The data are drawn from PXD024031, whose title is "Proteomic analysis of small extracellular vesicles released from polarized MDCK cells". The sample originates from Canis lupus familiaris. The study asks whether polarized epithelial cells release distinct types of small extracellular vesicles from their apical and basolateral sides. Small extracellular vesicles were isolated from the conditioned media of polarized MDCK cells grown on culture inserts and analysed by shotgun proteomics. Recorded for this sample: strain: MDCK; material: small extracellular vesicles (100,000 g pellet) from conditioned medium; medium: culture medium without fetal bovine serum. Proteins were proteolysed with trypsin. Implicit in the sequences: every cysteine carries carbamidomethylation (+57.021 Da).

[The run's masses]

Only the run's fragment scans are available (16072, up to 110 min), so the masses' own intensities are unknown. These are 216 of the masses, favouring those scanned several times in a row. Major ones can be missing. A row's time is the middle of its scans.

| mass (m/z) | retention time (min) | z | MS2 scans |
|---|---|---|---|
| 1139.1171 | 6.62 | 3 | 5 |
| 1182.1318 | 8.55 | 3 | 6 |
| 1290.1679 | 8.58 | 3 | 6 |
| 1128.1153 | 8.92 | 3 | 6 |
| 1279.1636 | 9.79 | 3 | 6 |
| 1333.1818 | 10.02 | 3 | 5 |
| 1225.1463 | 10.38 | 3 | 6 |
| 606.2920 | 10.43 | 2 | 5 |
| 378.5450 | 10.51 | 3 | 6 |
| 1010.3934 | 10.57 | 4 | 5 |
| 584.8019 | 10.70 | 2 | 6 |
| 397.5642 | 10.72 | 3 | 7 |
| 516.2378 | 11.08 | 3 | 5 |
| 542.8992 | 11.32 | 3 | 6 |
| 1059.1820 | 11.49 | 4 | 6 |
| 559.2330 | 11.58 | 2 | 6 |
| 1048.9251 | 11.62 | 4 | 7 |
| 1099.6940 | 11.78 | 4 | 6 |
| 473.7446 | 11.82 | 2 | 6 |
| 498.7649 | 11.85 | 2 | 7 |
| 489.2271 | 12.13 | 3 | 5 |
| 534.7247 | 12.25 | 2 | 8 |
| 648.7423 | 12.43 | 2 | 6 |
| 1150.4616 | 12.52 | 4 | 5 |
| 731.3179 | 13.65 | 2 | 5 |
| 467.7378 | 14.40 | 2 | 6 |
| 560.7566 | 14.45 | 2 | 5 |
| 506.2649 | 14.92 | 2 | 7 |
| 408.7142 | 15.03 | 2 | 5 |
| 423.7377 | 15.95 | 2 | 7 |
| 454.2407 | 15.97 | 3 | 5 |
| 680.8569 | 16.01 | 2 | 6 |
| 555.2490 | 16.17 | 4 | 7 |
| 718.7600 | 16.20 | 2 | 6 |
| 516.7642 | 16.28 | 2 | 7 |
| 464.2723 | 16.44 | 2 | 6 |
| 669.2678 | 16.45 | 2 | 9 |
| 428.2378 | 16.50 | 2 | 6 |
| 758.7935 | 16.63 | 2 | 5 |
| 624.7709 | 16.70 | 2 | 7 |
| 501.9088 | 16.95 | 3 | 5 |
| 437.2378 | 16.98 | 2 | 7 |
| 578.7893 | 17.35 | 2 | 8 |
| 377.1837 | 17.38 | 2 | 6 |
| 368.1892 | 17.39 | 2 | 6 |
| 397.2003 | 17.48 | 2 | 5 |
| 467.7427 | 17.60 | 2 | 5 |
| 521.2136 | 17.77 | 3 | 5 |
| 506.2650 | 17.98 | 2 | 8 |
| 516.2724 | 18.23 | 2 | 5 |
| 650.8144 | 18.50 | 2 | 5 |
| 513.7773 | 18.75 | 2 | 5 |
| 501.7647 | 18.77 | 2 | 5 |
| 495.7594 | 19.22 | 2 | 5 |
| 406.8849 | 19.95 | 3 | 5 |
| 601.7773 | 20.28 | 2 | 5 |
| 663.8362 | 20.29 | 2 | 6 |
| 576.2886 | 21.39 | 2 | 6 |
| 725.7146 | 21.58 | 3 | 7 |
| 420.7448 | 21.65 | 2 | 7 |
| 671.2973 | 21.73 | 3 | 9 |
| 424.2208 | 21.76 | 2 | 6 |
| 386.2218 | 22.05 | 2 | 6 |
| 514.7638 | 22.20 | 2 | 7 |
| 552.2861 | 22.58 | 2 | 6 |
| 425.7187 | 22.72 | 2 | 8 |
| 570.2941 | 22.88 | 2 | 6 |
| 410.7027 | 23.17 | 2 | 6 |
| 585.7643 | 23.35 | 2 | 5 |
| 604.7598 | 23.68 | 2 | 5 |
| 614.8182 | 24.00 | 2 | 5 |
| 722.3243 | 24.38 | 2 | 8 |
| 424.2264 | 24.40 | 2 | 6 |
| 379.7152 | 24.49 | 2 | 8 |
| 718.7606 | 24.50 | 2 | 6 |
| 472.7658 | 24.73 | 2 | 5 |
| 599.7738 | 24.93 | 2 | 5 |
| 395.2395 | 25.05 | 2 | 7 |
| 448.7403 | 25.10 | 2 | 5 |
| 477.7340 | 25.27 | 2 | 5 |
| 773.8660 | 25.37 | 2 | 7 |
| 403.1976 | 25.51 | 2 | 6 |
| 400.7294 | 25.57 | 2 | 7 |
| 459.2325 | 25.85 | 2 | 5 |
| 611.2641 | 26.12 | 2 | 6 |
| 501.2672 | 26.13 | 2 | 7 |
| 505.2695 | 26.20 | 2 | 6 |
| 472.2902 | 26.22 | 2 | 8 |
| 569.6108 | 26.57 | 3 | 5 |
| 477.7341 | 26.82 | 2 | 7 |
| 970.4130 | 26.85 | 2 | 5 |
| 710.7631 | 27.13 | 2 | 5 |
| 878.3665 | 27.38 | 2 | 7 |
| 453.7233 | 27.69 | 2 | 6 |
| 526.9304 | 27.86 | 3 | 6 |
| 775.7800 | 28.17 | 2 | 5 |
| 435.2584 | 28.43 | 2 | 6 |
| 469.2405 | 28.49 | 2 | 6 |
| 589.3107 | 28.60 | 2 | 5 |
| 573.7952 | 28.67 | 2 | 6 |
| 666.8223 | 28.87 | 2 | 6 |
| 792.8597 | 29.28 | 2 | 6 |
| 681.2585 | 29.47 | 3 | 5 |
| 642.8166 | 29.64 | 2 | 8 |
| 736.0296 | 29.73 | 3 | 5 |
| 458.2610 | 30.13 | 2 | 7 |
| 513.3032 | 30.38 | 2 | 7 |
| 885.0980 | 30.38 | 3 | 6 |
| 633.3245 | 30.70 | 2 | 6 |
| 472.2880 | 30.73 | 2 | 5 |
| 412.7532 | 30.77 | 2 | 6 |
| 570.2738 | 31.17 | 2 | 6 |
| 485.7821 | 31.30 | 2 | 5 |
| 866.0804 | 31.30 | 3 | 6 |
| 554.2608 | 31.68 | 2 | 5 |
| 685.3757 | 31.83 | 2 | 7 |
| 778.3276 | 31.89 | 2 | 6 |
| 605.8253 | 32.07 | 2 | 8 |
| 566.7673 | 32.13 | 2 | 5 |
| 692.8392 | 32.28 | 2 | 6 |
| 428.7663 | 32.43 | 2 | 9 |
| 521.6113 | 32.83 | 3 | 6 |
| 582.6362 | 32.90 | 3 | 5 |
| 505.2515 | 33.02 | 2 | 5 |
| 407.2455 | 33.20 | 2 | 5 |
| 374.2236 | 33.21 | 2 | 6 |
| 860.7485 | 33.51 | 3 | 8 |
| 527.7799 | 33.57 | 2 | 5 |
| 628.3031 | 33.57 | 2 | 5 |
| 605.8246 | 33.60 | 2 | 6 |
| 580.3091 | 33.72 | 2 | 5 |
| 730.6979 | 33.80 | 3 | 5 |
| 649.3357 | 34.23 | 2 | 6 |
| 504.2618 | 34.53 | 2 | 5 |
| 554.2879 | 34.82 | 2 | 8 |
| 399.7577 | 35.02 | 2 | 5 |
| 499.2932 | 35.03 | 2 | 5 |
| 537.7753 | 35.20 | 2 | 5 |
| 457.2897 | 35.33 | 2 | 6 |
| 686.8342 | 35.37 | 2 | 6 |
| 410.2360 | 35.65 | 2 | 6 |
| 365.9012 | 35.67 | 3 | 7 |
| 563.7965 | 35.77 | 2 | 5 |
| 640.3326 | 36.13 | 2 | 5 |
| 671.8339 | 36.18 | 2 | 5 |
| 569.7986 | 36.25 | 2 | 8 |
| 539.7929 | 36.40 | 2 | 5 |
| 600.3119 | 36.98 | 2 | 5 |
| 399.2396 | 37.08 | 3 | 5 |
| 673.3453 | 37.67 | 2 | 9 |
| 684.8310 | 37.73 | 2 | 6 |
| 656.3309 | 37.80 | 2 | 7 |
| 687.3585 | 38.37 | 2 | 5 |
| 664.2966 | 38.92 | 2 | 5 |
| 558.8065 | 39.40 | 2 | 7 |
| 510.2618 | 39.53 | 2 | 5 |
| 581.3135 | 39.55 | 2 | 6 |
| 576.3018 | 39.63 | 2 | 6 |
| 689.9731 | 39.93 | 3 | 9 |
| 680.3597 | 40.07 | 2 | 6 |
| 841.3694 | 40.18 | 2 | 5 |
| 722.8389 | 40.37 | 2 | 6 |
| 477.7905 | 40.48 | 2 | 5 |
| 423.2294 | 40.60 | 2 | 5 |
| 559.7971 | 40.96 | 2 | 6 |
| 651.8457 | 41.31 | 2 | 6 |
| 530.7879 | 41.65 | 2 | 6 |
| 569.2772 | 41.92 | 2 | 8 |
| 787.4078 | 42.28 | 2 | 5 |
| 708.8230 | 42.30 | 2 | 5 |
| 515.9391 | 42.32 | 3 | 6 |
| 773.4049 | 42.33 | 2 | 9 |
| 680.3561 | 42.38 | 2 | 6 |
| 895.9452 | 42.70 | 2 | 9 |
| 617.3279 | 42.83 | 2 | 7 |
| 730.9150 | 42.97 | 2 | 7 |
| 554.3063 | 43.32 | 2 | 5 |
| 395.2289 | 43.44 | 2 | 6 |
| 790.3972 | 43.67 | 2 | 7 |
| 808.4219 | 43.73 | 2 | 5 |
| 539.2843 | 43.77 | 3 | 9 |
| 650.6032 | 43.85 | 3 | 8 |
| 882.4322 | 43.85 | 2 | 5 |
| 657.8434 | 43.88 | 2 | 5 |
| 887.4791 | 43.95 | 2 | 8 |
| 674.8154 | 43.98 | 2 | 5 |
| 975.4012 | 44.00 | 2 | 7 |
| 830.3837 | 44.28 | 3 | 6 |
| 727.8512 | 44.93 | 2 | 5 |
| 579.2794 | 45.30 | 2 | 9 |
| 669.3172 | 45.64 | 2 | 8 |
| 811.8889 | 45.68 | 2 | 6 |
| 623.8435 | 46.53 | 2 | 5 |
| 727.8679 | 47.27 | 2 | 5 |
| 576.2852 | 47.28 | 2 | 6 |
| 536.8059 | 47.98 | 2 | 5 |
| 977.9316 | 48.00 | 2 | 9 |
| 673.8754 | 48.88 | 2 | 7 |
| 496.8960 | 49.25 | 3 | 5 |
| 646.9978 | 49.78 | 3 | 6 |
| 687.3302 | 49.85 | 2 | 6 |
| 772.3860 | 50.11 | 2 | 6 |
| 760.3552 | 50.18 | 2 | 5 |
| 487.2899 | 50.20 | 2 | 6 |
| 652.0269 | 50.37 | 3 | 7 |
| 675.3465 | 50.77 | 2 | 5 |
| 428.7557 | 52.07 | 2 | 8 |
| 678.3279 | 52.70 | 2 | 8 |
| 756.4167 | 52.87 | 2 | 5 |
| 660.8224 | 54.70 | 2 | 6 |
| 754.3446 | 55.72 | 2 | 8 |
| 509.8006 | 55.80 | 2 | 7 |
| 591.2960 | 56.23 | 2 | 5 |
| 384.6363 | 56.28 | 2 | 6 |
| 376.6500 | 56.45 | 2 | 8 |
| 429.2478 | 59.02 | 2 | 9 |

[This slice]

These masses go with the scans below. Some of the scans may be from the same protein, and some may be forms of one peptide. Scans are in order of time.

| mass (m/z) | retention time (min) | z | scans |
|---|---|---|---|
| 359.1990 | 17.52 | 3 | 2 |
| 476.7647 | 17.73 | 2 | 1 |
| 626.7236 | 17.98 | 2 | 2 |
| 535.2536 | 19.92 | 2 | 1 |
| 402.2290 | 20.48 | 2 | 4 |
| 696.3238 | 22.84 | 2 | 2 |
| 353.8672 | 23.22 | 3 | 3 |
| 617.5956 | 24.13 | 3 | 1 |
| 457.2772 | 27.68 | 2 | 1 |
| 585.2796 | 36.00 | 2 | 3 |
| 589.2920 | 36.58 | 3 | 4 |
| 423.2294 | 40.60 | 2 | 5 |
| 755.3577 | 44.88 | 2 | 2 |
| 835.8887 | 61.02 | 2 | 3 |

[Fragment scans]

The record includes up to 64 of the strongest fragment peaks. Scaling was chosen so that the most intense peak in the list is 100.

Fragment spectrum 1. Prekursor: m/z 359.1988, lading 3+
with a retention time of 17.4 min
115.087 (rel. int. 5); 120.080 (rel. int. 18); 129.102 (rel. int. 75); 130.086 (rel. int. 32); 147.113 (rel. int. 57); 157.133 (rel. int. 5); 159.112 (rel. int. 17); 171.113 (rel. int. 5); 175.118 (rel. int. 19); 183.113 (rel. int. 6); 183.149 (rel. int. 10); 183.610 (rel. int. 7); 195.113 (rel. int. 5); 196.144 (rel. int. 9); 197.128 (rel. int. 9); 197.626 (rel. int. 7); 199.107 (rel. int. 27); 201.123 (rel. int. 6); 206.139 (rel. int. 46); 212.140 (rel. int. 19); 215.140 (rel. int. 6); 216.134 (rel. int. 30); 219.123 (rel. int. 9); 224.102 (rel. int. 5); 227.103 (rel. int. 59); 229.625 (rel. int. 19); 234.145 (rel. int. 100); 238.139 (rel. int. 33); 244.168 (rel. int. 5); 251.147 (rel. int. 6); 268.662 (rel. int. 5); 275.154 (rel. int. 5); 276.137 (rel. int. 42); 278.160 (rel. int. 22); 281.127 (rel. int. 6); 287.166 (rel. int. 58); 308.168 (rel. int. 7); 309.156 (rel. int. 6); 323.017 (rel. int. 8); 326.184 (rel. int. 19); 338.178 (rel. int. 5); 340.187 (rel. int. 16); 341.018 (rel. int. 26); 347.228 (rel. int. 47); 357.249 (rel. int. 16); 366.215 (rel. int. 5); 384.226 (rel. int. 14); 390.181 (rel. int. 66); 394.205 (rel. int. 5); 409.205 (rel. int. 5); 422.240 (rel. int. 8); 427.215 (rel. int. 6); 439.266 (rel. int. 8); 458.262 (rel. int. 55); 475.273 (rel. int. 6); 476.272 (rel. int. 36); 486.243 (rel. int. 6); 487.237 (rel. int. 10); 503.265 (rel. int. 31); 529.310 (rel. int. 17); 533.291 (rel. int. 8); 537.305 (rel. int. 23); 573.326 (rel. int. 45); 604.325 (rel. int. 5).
Leading candidate: M(ox)KNLPEISK
Posterior probability: 0.99
Runners-up: none in contention
Source protein: Galectin-3 (LGALS3, P38486)
Fragment annotation:
129.102  y1-H2O+
130.086  y1-NH3+
147.113  y1+
183.113  int IS-H2O
199.107  int PE-CO
201.123  int IS
212.140  b2-CH4SO+
216.134  y2-H2O+
227.103  int PE
234.145  y2+
276.137  b2+
278.160  y5-H2O++
287.166  y5++
326.184  b3-CH4SO+
340.187  int LPE
347.228  y3+
390.181  b3+
439.266  b4-CH4SO+
458.262  y4-H2O+
475.273  a4+
476.272  y4+
486.243  b4-NH3+
503.265  b4+
573.326  y5+

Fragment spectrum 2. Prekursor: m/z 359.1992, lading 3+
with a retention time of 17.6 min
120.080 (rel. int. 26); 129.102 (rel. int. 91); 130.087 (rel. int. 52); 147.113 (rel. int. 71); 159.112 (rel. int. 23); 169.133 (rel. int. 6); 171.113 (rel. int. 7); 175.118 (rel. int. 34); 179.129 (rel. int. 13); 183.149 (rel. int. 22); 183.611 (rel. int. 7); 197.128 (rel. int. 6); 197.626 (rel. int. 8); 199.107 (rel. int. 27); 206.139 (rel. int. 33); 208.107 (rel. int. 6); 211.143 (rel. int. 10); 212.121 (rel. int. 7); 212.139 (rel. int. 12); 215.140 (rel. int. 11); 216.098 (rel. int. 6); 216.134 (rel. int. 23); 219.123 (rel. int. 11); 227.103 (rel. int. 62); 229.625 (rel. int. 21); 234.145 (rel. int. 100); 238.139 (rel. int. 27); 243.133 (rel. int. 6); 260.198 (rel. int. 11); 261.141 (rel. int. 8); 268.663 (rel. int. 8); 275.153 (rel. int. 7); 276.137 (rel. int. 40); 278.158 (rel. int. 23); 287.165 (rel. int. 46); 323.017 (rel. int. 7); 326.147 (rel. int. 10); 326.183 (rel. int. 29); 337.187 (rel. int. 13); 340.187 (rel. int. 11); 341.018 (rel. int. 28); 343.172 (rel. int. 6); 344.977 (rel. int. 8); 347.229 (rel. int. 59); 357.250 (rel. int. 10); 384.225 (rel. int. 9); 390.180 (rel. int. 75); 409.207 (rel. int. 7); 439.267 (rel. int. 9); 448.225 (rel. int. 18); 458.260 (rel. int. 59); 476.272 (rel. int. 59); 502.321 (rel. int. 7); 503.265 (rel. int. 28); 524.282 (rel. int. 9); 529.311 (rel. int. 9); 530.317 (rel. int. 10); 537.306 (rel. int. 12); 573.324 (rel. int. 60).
The same precursor as scan 1 and at about the same time. Recurring here: that scan's b3+, b4+, y1+, y2+, y3+, y4+, y5+ and y5++.
Leading candidate: M(ox)KNLPEISK
Posterior probability: 0.99
Runners-up: none in contention
Source protein: Galectin-3 (LGALS3, P38486)
Fragment annotation:
129.102  y1-H2O+
130.087  y1-NH3+
147.113  y1+
183.149  int LP-CO
199.107  int PE-CO
211.143  int LP
212.139  b2-CH4SO+
216.134  y2-H2O+
227.103  int PE
234.145  y2+
243.133  b4-H2O++
276.137  b2+
278.158  y5-H2O++
287.165  y5++
326.183  b3-CH4SO+
340.187  int LPE
347.229  y3+
390.180  b3+
439.267  b4-CH4SO+
458.260  y4-H2O+
476.272  y4+
503.265  b4+
573.324  y5+

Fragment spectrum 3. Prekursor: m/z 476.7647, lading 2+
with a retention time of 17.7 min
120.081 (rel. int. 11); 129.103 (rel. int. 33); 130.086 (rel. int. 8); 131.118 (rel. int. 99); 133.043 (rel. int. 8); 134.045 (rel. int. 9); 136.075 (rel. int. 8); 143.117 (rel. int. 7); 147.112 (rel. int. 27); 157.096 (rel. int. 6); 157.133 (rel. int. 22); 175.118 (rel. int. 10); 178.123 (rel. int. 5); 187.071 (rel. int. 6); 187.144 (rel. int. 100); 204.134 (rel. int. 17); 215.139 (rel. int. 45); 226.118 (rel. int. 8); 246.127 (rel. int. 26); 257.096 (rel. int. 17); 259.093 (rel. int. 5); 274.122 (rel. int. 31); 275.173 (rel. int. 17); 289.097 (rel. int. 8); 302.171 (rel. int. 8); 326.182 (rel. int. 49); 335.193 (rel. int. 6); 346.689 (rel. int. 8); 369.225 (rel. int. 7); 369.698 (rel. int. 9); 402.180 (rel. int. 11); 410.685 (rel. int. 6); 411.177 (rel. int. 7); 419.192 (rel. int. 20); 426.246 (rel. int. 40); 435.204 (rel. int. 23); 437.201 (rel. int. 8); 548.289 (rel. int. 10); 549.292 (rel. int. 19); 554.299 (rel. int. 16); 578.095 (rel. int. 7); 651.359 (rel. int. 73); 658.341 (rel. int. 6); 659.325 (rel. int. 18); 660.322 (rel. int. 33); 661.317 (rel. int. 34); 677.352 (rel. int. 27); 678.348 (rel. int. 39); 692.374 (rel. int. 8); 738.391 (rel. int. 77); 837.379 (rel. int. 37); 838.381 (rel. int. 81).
Leading candidate: TLSPQGPPR
Posterior probability: 0.99
Runners-up: none in contention
Source protein: TGF-beta family profile domain-containing protein (A0A8C0P963)
Fragment annotation:
175.118  y1+
187.144  a2+
215.139  b2+
302.171  b3+
326.182  y6++
369.225  y3+
369.698  y7++
426.246  y4+
554.299  y5+
651.359  y6+
738.391  y7+
Probable second peptide in the scan: LCQLCAGK (2+), giving y1+ 147.112, y2+ 204.134, b2+ 274.122, y3+ 275.173, b3+ 402.180, y4+ 435.204, y5+ 548.289

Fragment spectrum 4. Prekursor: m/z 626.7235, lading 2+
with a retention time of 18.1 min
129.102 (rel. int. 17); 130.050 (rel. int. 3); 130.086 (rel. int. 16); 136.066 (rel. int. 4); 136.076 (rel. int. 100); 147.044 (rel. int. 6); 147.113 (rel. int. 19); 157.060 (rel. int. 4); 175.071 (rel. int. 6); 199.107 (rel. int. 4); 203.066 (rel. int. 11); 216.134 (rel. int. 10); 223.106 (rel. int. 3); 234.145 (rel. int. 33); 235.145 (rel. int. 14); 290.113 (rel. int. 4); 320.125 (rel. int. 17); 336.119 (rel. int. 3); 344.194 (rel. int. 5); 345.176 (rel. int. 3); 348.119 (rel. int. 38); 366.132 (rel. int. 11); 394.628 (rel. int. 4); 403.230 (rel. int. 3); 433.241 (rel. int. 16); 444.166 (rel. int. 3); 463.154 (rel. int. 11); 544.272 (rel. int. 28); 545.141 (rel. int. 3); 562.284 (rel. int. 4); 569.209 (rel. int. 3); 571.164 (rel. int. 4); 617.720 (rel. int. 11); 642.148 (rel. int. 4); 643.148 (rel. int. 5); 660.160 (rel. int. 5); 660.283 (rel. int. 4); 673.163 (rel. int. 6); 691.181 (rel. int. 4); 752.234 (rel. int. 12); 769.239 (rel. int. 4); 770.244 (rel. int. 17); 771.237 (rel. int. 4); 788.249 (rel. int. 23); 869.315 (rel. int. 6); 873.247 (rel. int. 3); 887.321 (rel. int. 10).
Leading candidate: no confident match

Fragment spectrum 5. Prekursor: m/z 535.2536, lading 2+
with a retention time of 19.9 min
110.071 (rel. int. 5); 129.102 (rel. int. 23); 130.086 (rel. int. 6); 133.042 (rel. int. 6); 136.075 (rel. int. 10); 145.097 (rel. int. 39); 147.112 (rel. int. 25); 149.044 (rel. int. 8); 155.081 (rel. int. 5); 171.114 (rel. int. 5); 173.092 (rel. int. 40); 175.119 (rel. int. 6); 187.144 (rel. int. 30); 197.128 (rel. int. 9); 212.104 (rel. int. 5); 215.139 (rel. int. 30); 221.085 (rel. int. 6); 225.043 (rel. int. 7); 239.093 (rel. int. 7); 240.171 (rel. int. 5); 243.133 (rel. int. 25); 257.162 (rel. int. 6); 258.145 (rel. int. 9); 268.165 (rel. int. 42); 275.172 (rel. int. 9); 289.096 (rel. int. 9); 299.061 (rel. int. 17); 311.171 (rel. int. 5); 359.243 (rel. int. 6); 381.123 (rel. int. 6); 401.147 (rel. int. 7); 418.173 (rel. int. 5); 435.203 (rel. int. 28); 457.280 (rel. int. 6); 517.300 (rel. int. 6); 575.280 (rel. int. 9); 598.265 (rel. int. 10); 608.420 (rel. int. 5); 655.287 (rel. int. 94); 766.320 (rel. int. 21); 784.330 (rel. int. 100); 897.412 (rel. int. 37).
Leading candidate: ATIEGYCQK
Posterior probability: 0.99
Runners-up: none in contention
Source protein: Phosphoacetylglucosamine mutase (PGM3, A0A8C0QNK9)
Fragment annotation:
129.102  y1-H2O+
130.086  y1-NH3+
133.042  Imm-C(cam)
136.075  Imm-Y
145.097  a2+
147.112  y1+
155.081  b2-H2O+
173.092  b2+
187.144  int TI-CO
197.128  int TI-H2O
215.139  int TI
243.133  int IE
257.162  y2-H2O+
258.145  y2-NH3+
268.165  b3-H2O+
275.172  y2+
289.096  int CQ
381.123  int GYC
418.173  y3-NH3+
435.203  y3+
598.265  y4+
655.287  y5+
766.320  y6-H2O+
784.330  y6+
897.412  y7+

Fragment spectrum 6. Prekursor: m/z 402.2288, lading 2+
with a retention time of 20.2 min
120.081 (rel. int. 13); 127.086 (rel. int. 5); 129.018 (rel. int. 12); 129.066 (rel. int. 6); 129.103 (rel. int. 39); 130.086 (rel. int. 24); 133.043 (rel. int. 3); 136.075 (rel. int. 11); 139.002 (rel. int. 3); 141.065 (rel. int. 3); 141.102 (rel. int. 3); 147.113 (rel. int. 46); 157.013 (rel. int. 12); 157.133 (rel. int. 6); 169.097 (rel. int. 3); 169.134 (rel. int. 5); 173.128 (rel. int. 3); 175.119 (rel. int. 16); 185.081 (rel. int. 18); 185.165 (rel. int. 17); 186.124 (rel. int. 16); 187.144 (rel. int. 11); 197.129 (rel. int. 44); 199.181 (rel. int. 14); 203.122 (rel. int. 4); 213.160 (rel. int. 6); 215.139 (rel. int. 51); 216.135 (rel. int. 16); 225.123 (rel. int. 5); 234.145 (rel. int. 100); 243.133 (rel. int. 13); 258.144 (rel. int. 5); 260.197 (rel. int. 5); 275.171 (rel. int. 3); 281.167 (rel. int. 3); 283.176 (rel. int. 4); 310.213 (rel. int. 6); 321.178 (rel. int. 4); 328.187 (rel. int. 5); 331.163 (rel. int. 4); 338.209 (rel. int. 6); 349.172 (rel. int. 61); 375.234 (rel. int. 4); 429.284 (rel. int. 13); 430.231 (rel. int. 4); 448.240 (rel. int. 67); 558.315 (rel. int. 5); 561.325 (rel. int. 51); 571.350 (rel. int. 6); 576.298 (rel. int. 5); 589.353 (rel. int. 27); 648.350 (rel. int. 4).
Leading candidate: ELIVDSK
Posterior probability: 0.99
Runners-up: none in contention
Source protein: Secreted phosphoprotein 1 (SPP1, A0A8C0PHC3)
Fragment annotation:
129.103  y1-H2O+
130.086  y1-NH3+
147.113  y1+
185.165  int IV-CO
213.160  int IV
215.139  a2+
216.135  y2-H2O+
225.123  b2-H2O+
234.145  y2+
243.133  b2+
281.167  y5++
328.187  int IVD
331.163  y3-H2O+
338.209  b3-H2O+
349.172  y3+
430.231  y4-H2O+
448.240  y4+
561.325  y5+

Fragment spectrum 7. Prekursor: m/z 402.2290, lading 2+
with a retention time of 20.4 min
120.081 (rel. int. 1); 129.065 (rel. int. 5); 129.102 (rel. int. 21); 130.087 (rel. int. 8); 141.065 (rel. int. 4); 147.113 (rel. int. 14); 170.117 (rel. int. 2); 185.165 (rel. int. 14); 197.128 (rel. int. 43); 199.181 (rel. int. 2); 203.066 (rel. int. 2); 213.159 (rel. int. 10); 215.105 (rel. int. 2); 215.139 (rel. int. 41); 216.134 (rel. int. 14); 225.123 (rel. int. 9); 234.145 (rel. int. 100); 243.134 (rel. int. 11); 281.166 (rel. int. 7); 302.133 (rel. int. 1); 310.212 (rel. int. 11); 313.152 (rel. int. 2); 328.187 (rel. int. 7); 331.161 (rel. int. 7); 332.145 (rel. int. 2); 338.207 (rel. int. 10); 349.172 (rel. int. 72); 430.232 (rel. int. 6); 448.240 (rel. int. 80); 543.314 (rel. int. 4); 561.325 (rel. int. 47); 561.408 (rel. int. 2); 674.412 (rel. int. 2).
Same precursor as scan 6 and at about the same time. Recurring here: scan 6's b2+, y1+, y2+, y3+, y4+, y5+ and y5++.
Leading candidate: ELIVDSK
Posterior probability: 0.99
Runners-up: none in contention
Source protein: Secreted phosphoprotein 1 (SPP1, A0A8C0PHC3)
Fragment annotation:
129.102  y1-H2O+
130.087  y1-NH3+
147.113  y1+
185.165  int IV-CO
203.066  int DS
213.159  int IV
215.105  int VD
215.139  a2+
216.134  y2-H2O+
225.123  b2-H2O+
234.145  y2+
243.134  b2+
281.166  y5++
302.133  int VDS
328.187  int IVD
331.161  y3-H2O+
332.145  y3-NH3+
338.207  b3-H2O+
349.172  y3+
430.232  y4-H2O+
448.240  y4+
543.314  y5-H2O+
561.325  y5+
674.412  y6+

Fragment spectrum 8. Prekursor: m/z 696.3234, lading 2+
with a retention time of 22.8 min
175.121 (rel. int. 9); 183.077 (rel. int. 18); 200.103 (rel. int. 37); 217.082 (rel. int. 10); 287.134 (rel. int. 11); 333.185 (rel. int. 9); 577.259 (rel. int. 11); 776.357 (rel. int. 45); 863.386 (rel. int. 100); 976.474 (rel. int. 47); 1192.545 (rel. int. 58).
Leading candidate: AQSELSGAADEASR
Posterior probability: 0.99
Runners-up: none in contention
Source protein: ATP synthase F(1) complex subunit delta, mitochondrial (ATP5F1D, A0A8C0QPC2)
Fragment annotation:
175.121  y1+
183.077  b2-NH3+
200.103  b2+
217.082  int SE
287.134  b3+
333.185  y3+
577.259  y5+
776.357  y8+
863.386  y9+
976.474  y10+
1192.545  y12+

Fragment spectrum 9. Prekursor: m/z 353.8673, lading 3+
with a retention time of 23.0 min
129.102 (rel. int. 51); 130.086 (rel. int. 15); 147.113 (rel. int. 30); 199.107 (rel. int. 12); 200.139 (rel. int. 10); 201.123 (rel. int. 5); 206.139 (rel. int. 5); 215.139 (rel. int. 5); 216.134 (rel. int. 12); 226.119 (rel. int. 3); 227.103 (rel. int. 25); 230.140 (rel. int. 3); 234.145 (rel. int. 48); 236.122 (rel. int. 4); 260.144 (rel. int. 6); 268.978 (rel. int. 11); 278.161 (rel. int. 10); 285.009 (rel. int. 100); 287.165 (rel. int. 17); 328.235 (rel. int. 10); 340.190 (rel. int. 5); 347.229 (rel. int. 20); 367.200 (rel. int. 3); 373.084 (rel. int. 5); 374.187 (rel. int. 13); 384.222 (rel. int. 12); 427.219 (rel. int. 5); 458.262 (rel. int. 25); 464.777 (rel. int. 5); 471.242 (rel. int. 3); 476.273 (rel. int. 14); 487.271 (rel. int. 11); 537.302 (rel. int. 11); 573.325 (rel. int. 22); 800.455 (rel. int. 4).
Compared with scan 1, this peptide measures about 15.99 Da lighter. Recurring here: scan 1's y1+, y2+, y3+, y4+, y5+ and y5++. Shifted by that mass: scan 1's b2+ to 260.144, b3+ to 374.187, b4+ to 487.271.
Leading candidate: MKNLPEISK
Posterior probability: 0.99
Runners-up: none in contention
Source protein: Galectin-3 (LGALS3, P38486)
Fragment annotation:
129.102  y1-H2O+
130.086  y1-NH3+
147.113  y1+
199.107  int PE-CO
201.123  int IS
216.134  y2-H2O+
227.103  int PE
234.145  y2+
260.144  b2+
278.161  y5-H2O++
287.165  y5++
340.190  int LPE
347.229  y3+
374.187  b3+
427.219  int PEIS
458.262  y4-H2O+
464.777  y8++
476.273  y4+
487.271  b4+
573.325  y5+
800.455  y7+

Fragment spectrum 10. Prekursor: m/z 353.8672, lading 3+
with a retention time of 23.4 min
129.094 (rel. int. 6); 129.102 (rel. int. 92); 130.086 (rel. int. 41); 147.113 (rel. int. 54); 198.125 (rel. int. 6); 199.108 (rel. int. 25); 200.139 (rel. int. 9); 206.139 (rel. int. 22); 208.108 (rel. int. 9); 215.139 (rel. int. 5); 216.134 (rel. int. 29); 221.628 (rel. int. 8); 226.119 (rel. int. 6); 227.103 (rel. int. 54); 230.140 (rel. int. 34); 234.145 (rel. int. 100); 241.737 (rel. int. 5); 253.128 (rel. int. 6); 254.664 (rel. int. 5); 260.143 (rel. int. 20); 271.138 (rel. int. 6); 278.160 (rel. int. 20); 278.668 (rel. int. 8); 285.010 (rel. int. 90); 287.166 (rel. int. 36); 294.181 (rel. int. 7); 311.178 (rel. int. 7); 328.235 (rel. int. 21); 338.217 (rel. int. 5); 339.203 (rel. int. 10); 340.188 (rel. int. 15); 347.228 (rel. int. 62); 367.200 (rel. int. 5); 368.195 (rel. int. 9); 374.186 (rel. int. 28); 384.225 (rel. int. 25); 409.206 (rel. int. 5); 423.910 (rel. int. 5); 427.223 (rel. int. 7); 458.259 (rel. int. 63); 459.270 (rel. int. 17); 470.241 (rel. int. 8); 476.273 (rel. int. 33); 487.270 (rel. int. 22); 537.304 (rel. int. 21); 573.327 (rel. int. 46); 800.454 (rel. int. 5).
The same precursor as scan 9 and at about the same time. The peaks in common include that scan's b4+, y1+, y2+, y3+, y4+, y5+, y5++ and y7+.
Leading candidate: MKNLPEISK
Posterior probability: 0.99
Runners-up: none in contention
Source protein: Galectin-3 (LGALS3, P38486)
Fragment annotation:
129.102  y1-H2O+
130.086  y1-NH3+
147.113  y1+
199.108  int PE-CO
216.134  y2-H2O+
227.103  int PE
234.145  y2+
260.143  b2+
278.160  y5-H2O++
287.166  y5++
340.188  int LPE
347.228  y3+
374.186  b3+
458.259  y4-H2O+
470.241  b4-NH3+
476.273  y4+
487.270  b4+
573.327  y5+
800.454  y7+

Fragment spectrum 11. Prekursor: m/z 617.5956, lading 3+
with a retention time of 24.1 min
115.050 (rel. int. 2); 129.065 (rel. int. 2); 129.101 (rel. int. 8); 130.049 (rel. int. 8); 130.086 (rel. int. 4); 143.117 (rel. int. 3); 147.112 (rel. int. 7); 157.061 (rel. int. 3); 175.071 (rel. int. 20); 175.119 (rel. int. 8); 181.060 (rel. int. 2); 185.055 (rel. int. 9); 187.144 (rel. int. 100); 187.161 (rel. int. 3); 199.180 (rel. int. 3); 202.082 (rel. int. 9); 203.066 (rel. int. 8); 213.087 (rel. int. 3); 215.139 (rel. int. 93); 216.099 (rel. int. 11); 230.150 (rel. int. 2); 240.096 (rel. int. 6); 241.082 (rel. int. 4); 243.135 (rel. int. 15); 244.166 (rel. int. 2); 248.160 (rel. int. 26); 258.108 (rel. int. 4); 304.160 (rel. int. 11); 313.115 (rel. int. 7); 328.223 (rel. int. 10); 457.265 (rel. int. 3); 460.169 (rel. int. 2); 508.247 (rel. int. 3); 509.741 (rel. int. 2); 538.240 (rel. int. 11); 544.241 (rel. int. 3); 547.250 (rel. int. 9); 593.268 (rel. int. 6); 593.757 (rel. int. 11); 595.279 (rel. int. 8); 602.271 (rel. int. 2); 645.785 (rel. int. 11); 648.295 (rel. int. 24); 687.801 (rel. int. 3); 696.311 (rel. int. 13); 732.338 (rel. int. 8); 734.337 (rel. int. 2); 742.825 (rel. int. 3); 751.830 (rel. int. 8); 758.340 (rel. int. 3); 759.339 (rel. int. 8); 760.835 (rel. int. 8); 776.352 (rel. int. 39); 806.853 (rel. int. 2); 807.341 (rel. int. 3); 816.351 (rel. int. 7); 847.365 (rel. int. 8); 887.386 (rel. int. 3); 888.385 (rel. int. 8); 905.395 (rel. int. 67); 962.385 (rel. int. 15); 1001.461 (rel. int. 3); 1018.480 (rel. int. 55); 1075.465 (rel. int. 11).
Leading candidate: DSQETSQLDDHSMETK
Posterior probability: 0.99
Runners-up: none in contention
Source protein: Secreted phosphoprotein 1 (SPP1, A0A8C0PHC3)
Fragment annotation:
129.101  y1-H2O+
130.086  y1-NH3+
147.112  y1+
175.071  a2+
185.055  b2-H2O+
203.066  b2+
230.150  y2-H2O+
248.160  y2+
313.115  b3-H2O+
460.169  b4+
508.247  y4+
538.240  y9++
593.268  y10-H2O++
593.757  y10-NH3++
595.279  y5+
602.271  y10++
645.785  y11++
687.801  y12-NH3++
696.311  y12++
732.338  y6+
751.830  y13-H2O++
760.835  y13++
816.351  y14-NH3++
847.365  y7+
962.385  y8+
1075.465  y9+
Probable second peptide in the scan: TLIEQTNEER (2+), giving y1+ 175.119, b2+ 215.139, y2+ 304.160, b3+ 328.223, b4+ 457.265, y4+ 547.250, y5+ 648.295, y6+ 776.352, y7+ 905.395, y8+ 1018.480

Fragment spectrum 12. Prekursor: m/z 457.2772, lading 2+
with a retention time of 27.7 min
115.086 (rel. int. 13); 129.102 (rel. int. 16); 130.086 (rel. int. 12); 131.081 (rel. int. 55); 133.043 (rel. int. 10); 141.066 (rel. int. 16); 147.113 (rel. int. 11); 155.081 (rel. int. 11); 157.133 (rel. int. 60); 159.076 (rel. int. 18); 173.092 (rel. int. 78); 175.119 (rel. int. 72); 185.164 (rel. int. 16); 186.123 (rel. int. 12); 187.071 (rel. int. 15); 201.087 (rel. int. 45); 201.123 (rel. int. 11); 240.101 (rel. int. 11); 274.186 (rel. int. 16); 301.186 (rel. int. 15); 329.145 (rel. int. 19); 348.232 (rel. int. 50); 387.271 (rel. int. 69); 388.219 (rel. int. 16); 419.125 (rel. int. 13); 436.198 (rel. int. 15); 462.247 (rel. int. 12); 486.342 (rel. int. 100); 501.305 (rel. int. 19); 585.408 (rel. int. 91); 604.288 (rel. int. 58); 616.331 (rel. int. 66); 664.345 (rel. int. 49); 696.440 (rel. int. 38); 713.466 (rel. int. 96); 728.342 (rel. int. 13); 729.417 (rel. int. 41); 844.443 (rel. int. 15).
Leading candidate: AEQVVLVR
Posterior probability: 0.99
Runners-up: none in contention
Source protein: Nectin cell adhesion molecule 2 (NECTIN2, A0A8I3N026)
Fragment annotation:
173.092  a2+
175.119  y1+
201.087  b2+
274.186  y2+
329.145  b3+
387.271  y3+
486.342  y4+
585.408  y5+
696.440  y6-NH3+
713.466  y6+

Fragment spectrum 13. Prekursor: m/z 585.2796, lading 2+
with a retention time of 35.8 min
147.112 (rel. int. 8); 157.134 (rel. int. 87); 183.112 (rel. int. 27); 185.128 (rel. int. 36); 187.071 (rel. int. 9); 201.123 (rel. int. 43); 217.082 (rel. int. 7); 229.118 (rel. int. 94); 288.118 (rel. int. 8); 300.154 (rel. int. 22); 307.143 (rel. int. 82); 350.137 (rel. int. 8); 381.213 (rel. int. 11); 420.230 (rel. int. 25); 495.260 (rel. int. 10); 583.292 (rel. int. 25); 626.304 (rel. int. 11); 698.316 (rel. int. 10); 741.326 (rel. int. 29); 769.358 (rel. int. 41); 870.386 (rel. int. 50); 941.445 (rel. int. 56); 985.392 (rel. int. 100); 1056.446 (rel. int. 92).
Leading candidate: IDATADYICK
Posterior probability: 0.99
Runners-up: none in contention
Source protein: ATP-citrate synthase (ACLY, A0A8C0S4C7)
Fragment annotation:
147.112  y1+
187.071  int DA
201.123  a2+
229.118  b2+
288.118  int DAT
300.154  b3+
307.143  y2+
420.230  y3+
583.292  y4+
698.316  y5+
769.358  y6+
870.386  y7+
941.445  y8+
1056.446  y9+

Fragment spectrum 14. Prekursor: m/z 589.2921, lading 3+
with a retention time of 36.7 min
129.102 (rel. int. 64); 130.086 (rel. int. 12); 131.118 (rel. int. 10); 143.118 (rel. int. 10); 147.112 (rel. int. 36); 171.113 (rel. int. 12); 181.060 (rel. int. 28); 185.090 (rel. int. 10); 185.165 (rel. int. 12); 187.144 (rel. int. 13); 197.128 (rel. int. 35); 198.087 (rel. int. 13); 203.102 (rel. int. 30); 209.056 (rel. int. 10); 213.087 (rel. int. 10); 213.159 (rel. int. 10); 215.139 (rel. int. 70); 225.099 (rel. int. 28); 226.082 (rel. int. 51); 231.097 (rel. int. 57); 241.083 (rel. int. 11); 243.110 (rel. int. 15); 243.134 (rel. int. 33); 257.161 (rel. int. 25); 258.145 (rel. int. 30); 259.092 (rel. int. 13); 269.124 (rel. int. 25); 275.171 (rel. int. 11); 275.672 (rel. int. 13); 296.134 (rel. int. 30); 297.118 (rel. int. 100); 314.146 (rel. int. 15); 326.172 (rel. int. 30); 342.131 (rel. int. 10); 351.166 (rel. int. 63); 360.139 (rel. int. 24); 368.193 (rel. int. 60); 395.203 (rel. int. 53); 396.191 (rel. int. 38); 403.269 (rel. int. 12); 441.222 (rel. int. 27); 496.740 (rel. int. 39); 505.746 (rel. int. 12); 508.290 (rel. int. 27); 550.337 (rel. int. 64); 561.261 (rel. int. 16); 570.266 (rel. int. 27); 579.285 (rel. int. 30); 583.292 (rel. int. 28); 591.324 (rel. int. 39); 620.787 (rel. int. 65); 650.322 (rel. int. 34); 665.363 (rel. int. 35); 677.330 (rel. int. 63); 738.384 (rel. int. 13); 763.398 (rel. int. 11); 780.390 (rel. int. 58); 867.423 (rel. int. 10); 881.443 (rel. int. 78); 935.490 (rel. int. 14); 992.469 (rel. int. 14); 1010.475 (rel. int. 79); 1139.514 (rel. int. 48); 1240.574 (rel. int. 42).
Leading candidate: QNAVLTEETDDFKQK
Posterior probability: 0.99
Runners-up: none in contention
Source protein: Secreted phosphoprotein 1 (SPP1, A0A8C0PHC3)
Fragment annotation:
129.102  y1-H2O+
130.086  y1-NH3+
143.118  int AV-CO
147.112  y1+
171.113  int AV
185.165  int VL-CO
187.144  int LT-CO
197.128  int LT-H2O
203.102  int TE-CO
213.087  int TE-H2O
213.159  int VL
215.139  int LT
225.099  b2-H2O+
226.082  b2-NH3+
231.097  int TE
241.083  int EE-H2O
243.110  b2+
257.161  y2-H2O+
258.145  y2-NH3+
259.092  int EE
275.171  y2+
275.672  y4++
296.134  b3-H2O+
297.118  b3-NH3+
314.146  b3+
342.131  int TEE-H2O
360.139  int TEE
395.203  b4-H2O+
396.191  b4-NH3+
403.269  y3+
441.222  y7++
496.740  y8-H2O++
505.746  y8++
508.290  b5-H2O+
550.337  y4+
561.261  y9-H2O++
570.266  y9++
583.292  precursor-H2O+++
620.787  y10++
665.363  y5+
677.330  y11++
738.384  b7-H2O+
780.390  y6+
867.423  b8-H2O+
881.443  y7+
992.469  y8-H2O+
1010.475  y8+
1139.514  y9+
1240.574  y10+

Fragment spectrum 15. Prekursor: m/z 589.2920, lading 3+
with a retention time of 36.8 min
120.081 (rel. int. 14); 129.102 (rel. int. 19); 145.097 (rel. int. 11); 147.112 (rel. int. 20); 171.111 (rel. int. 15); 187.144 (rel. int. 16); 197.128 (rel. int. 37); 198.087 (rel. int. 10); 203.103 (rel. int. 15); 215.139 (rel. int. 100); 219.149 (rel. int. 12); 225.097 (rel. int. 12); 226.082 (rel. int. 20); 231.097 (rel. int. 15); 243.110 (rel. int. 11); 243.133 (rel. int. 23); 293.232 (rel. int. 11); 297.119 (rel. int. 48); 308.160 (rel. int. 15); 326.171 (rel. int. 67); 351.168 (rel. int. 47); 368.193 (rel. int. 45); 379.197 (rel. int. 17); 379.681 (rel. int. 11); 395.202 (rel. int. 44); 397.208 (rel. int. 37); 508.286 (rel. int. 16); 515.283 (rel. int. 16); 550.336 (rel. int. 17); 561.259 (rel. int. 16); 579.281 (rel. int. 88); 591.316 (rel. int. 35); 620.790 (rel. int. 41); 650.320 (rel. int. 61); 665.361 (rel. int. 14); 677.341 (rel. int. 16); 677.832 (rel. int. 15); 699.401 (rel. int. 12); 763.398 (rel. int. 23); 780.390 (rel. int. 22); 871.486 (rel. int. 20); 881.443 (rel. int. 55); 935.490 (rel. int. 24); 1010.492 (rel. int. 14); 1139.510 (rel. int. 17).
Same precursor as scan 14 and at about the same time. Recurring here: scan 14's y4+, y5+, y6+, y7+, y8+, y9+, y10++ and y11++.
Leading candidate: QNAVLTEETDDFKQK
Posterior probability: 0.99
Runners-up: none in contention
Source protein: Secreted phosphoprotein 1 (SPP1, A0A8C0PHC3)
Fragment annotation:
120.081  Imm-F
129.102  y1-H2O+
147.112  y1+
225.097  b2-H2O+
226.082  b2-NH3+
243.110  b2+
297.119  b3-NH3+
395.202  b4-H2O+
508.286  b5-H2O+
550.336  y4+
561.259  y9-H2O++
620.790  y10++
665.361  y5+
677.341  y11++
780.390  y6+
881.443  y7+
1010.492  y8+
1139.510  y9+

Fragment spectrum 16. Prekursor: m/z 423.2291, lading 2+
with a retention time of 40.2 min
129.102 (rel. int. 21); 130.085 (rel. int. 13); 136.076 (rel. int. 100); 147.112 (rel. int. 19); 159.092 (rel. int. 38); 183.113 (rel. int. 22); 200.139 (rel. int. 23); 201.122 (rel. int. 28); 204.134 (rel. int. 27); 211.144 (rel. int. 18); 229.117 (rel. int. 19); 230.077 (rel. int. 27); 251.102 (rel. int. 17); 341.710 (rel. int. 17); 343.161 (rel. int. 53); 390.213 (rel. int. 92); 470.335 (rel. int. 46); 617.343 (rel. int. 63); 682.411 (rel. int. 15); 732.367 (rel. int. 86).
Leading candidate: LDNIWGK
Posterior probability: 0.99
Runners-up: none in contention
Source protein: Galectin-3 (LGALS3, P38486)
Fragment annotation:
129.102  y1-H2O+
130.085  y1-NH3+
147.112  y1+
159.092  Imm-W
201.122  a2+
204.134  y2+
229.117  b2+
230.077  int DN
343.161  b3+
390.213  y3+
617.343  y5+
732.367  y6+

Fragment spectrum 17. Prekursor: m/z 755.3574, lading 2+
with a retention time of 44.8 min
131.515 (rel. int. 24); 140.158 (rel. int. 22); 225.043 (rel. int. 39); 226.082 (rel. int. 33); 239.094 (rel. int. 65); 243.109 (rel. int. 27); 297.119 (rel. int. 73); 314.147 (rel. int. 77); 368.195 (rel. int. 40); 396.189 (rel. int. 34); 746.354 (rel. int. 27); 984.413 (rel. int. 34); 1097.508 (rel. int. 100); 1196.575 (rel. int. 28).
Relative to scan 14, the neutral mass is about 256.15 Da lighter. Shared peaks include that scan's b2+ and b3+. Shifted by that mass: that scan's y10+ to 984.413 (y8+ here).
Leading candidate: QNAVLTEETDDFK
Posterior probability: 0.90
Runners-up: none in contention
Source protein: Secreted phosphoprotein 1 (SPP1, A0A8C0PHC3)
Fragment annotation:
226.082  b2-NH3+
243.109  b2+
297.119  b3-NH3+
314.147  b3+
396.189  b4-NH3+
746.354  precursor-H2O++
984.413  y8+
1097.508  y9+
1196.575  y10+

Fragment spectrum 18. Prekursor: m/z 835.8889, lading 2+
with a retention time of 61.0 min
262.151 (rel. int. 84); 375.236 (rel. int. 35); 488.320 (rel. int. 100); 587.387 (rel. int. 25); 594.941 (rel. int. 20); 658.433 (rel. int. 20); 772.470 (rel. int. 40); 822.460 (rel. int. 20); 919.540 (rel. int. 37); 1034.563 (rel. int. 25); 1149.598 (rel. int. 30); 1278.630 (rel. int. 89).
Leading candidate: SASM(ox)EDDFNAVLLSR
Posterior probability: 0.99
Runners-up: none in contention
Source protein: Secreted phosphoprotein 1 (SPP1, A0A8C0PHC3)
Fragment annotation:
262.151  y2+
375.236  y3+
488.320  y4+
587.387  y5+
658.433  y6+
772.470  y7+
919.540  y8+
1034.563  y9+
1149.598  y10+
1278.630  y11+

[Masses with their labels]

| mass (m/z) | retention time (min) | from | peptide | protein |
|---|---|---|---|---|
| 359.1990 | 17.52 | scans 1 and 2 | M(ox)KNLPEISK | LGALS3 |
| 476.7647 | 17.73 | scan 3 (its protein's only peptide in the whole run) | TLSPQGPPR | TGF-beta family profile domain-containing protein (A0A8C0P963) (rests on one peptide) |
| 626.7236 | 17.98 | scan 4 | no label | - |
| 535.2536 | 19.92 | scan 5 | ATIEGYCQK | PGM3 |
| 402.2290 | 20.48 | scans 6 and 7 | ELIVDSK | SPP1 |
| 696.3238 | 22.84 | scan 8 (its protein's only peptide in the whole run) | AQSELSGAADEASR | ATP5F1D (rests on one peptide) |
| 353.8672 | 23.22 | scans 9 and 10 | MKNLPEISK | LGALS3 |
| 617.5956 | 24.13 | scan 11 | DSQETSQLDDHSMETK | SPP1 |
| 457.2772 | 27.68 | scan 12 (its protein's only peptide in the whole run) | AEQVVLVR | NECTIN2 (rests on one peptide) |
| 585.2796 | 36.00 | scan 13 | IDATADYICK | ACLY |
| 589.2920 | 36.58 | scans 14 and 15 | QNAVLTEETDDFKQK | SPP1 |
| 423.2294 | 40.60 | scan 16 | LDNIWGK | LGALS3 |
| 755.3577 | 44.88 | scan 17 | QNAVLTEETDDFK | SPP1 |
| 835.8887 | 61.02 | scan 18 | SASM(ox)EDDFNAVLLSR | SPP1 |

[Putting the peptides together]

- Scans 1, 2, 9, 10 and 16: 2 peptides of Galectin-3 (LGALS3, P38486). These scans cover residues 223-229 and 271-279 of its 296 residues.
- Scans 6, 7, 11, 14, 15, 17 and 18: 5 peptides of Secreted phosphoprotein 1 (SPP1, A0A8C0PHC3). These scans cover residues 62-76, 184-198, 212-227 and 273-279 of its 303 residues.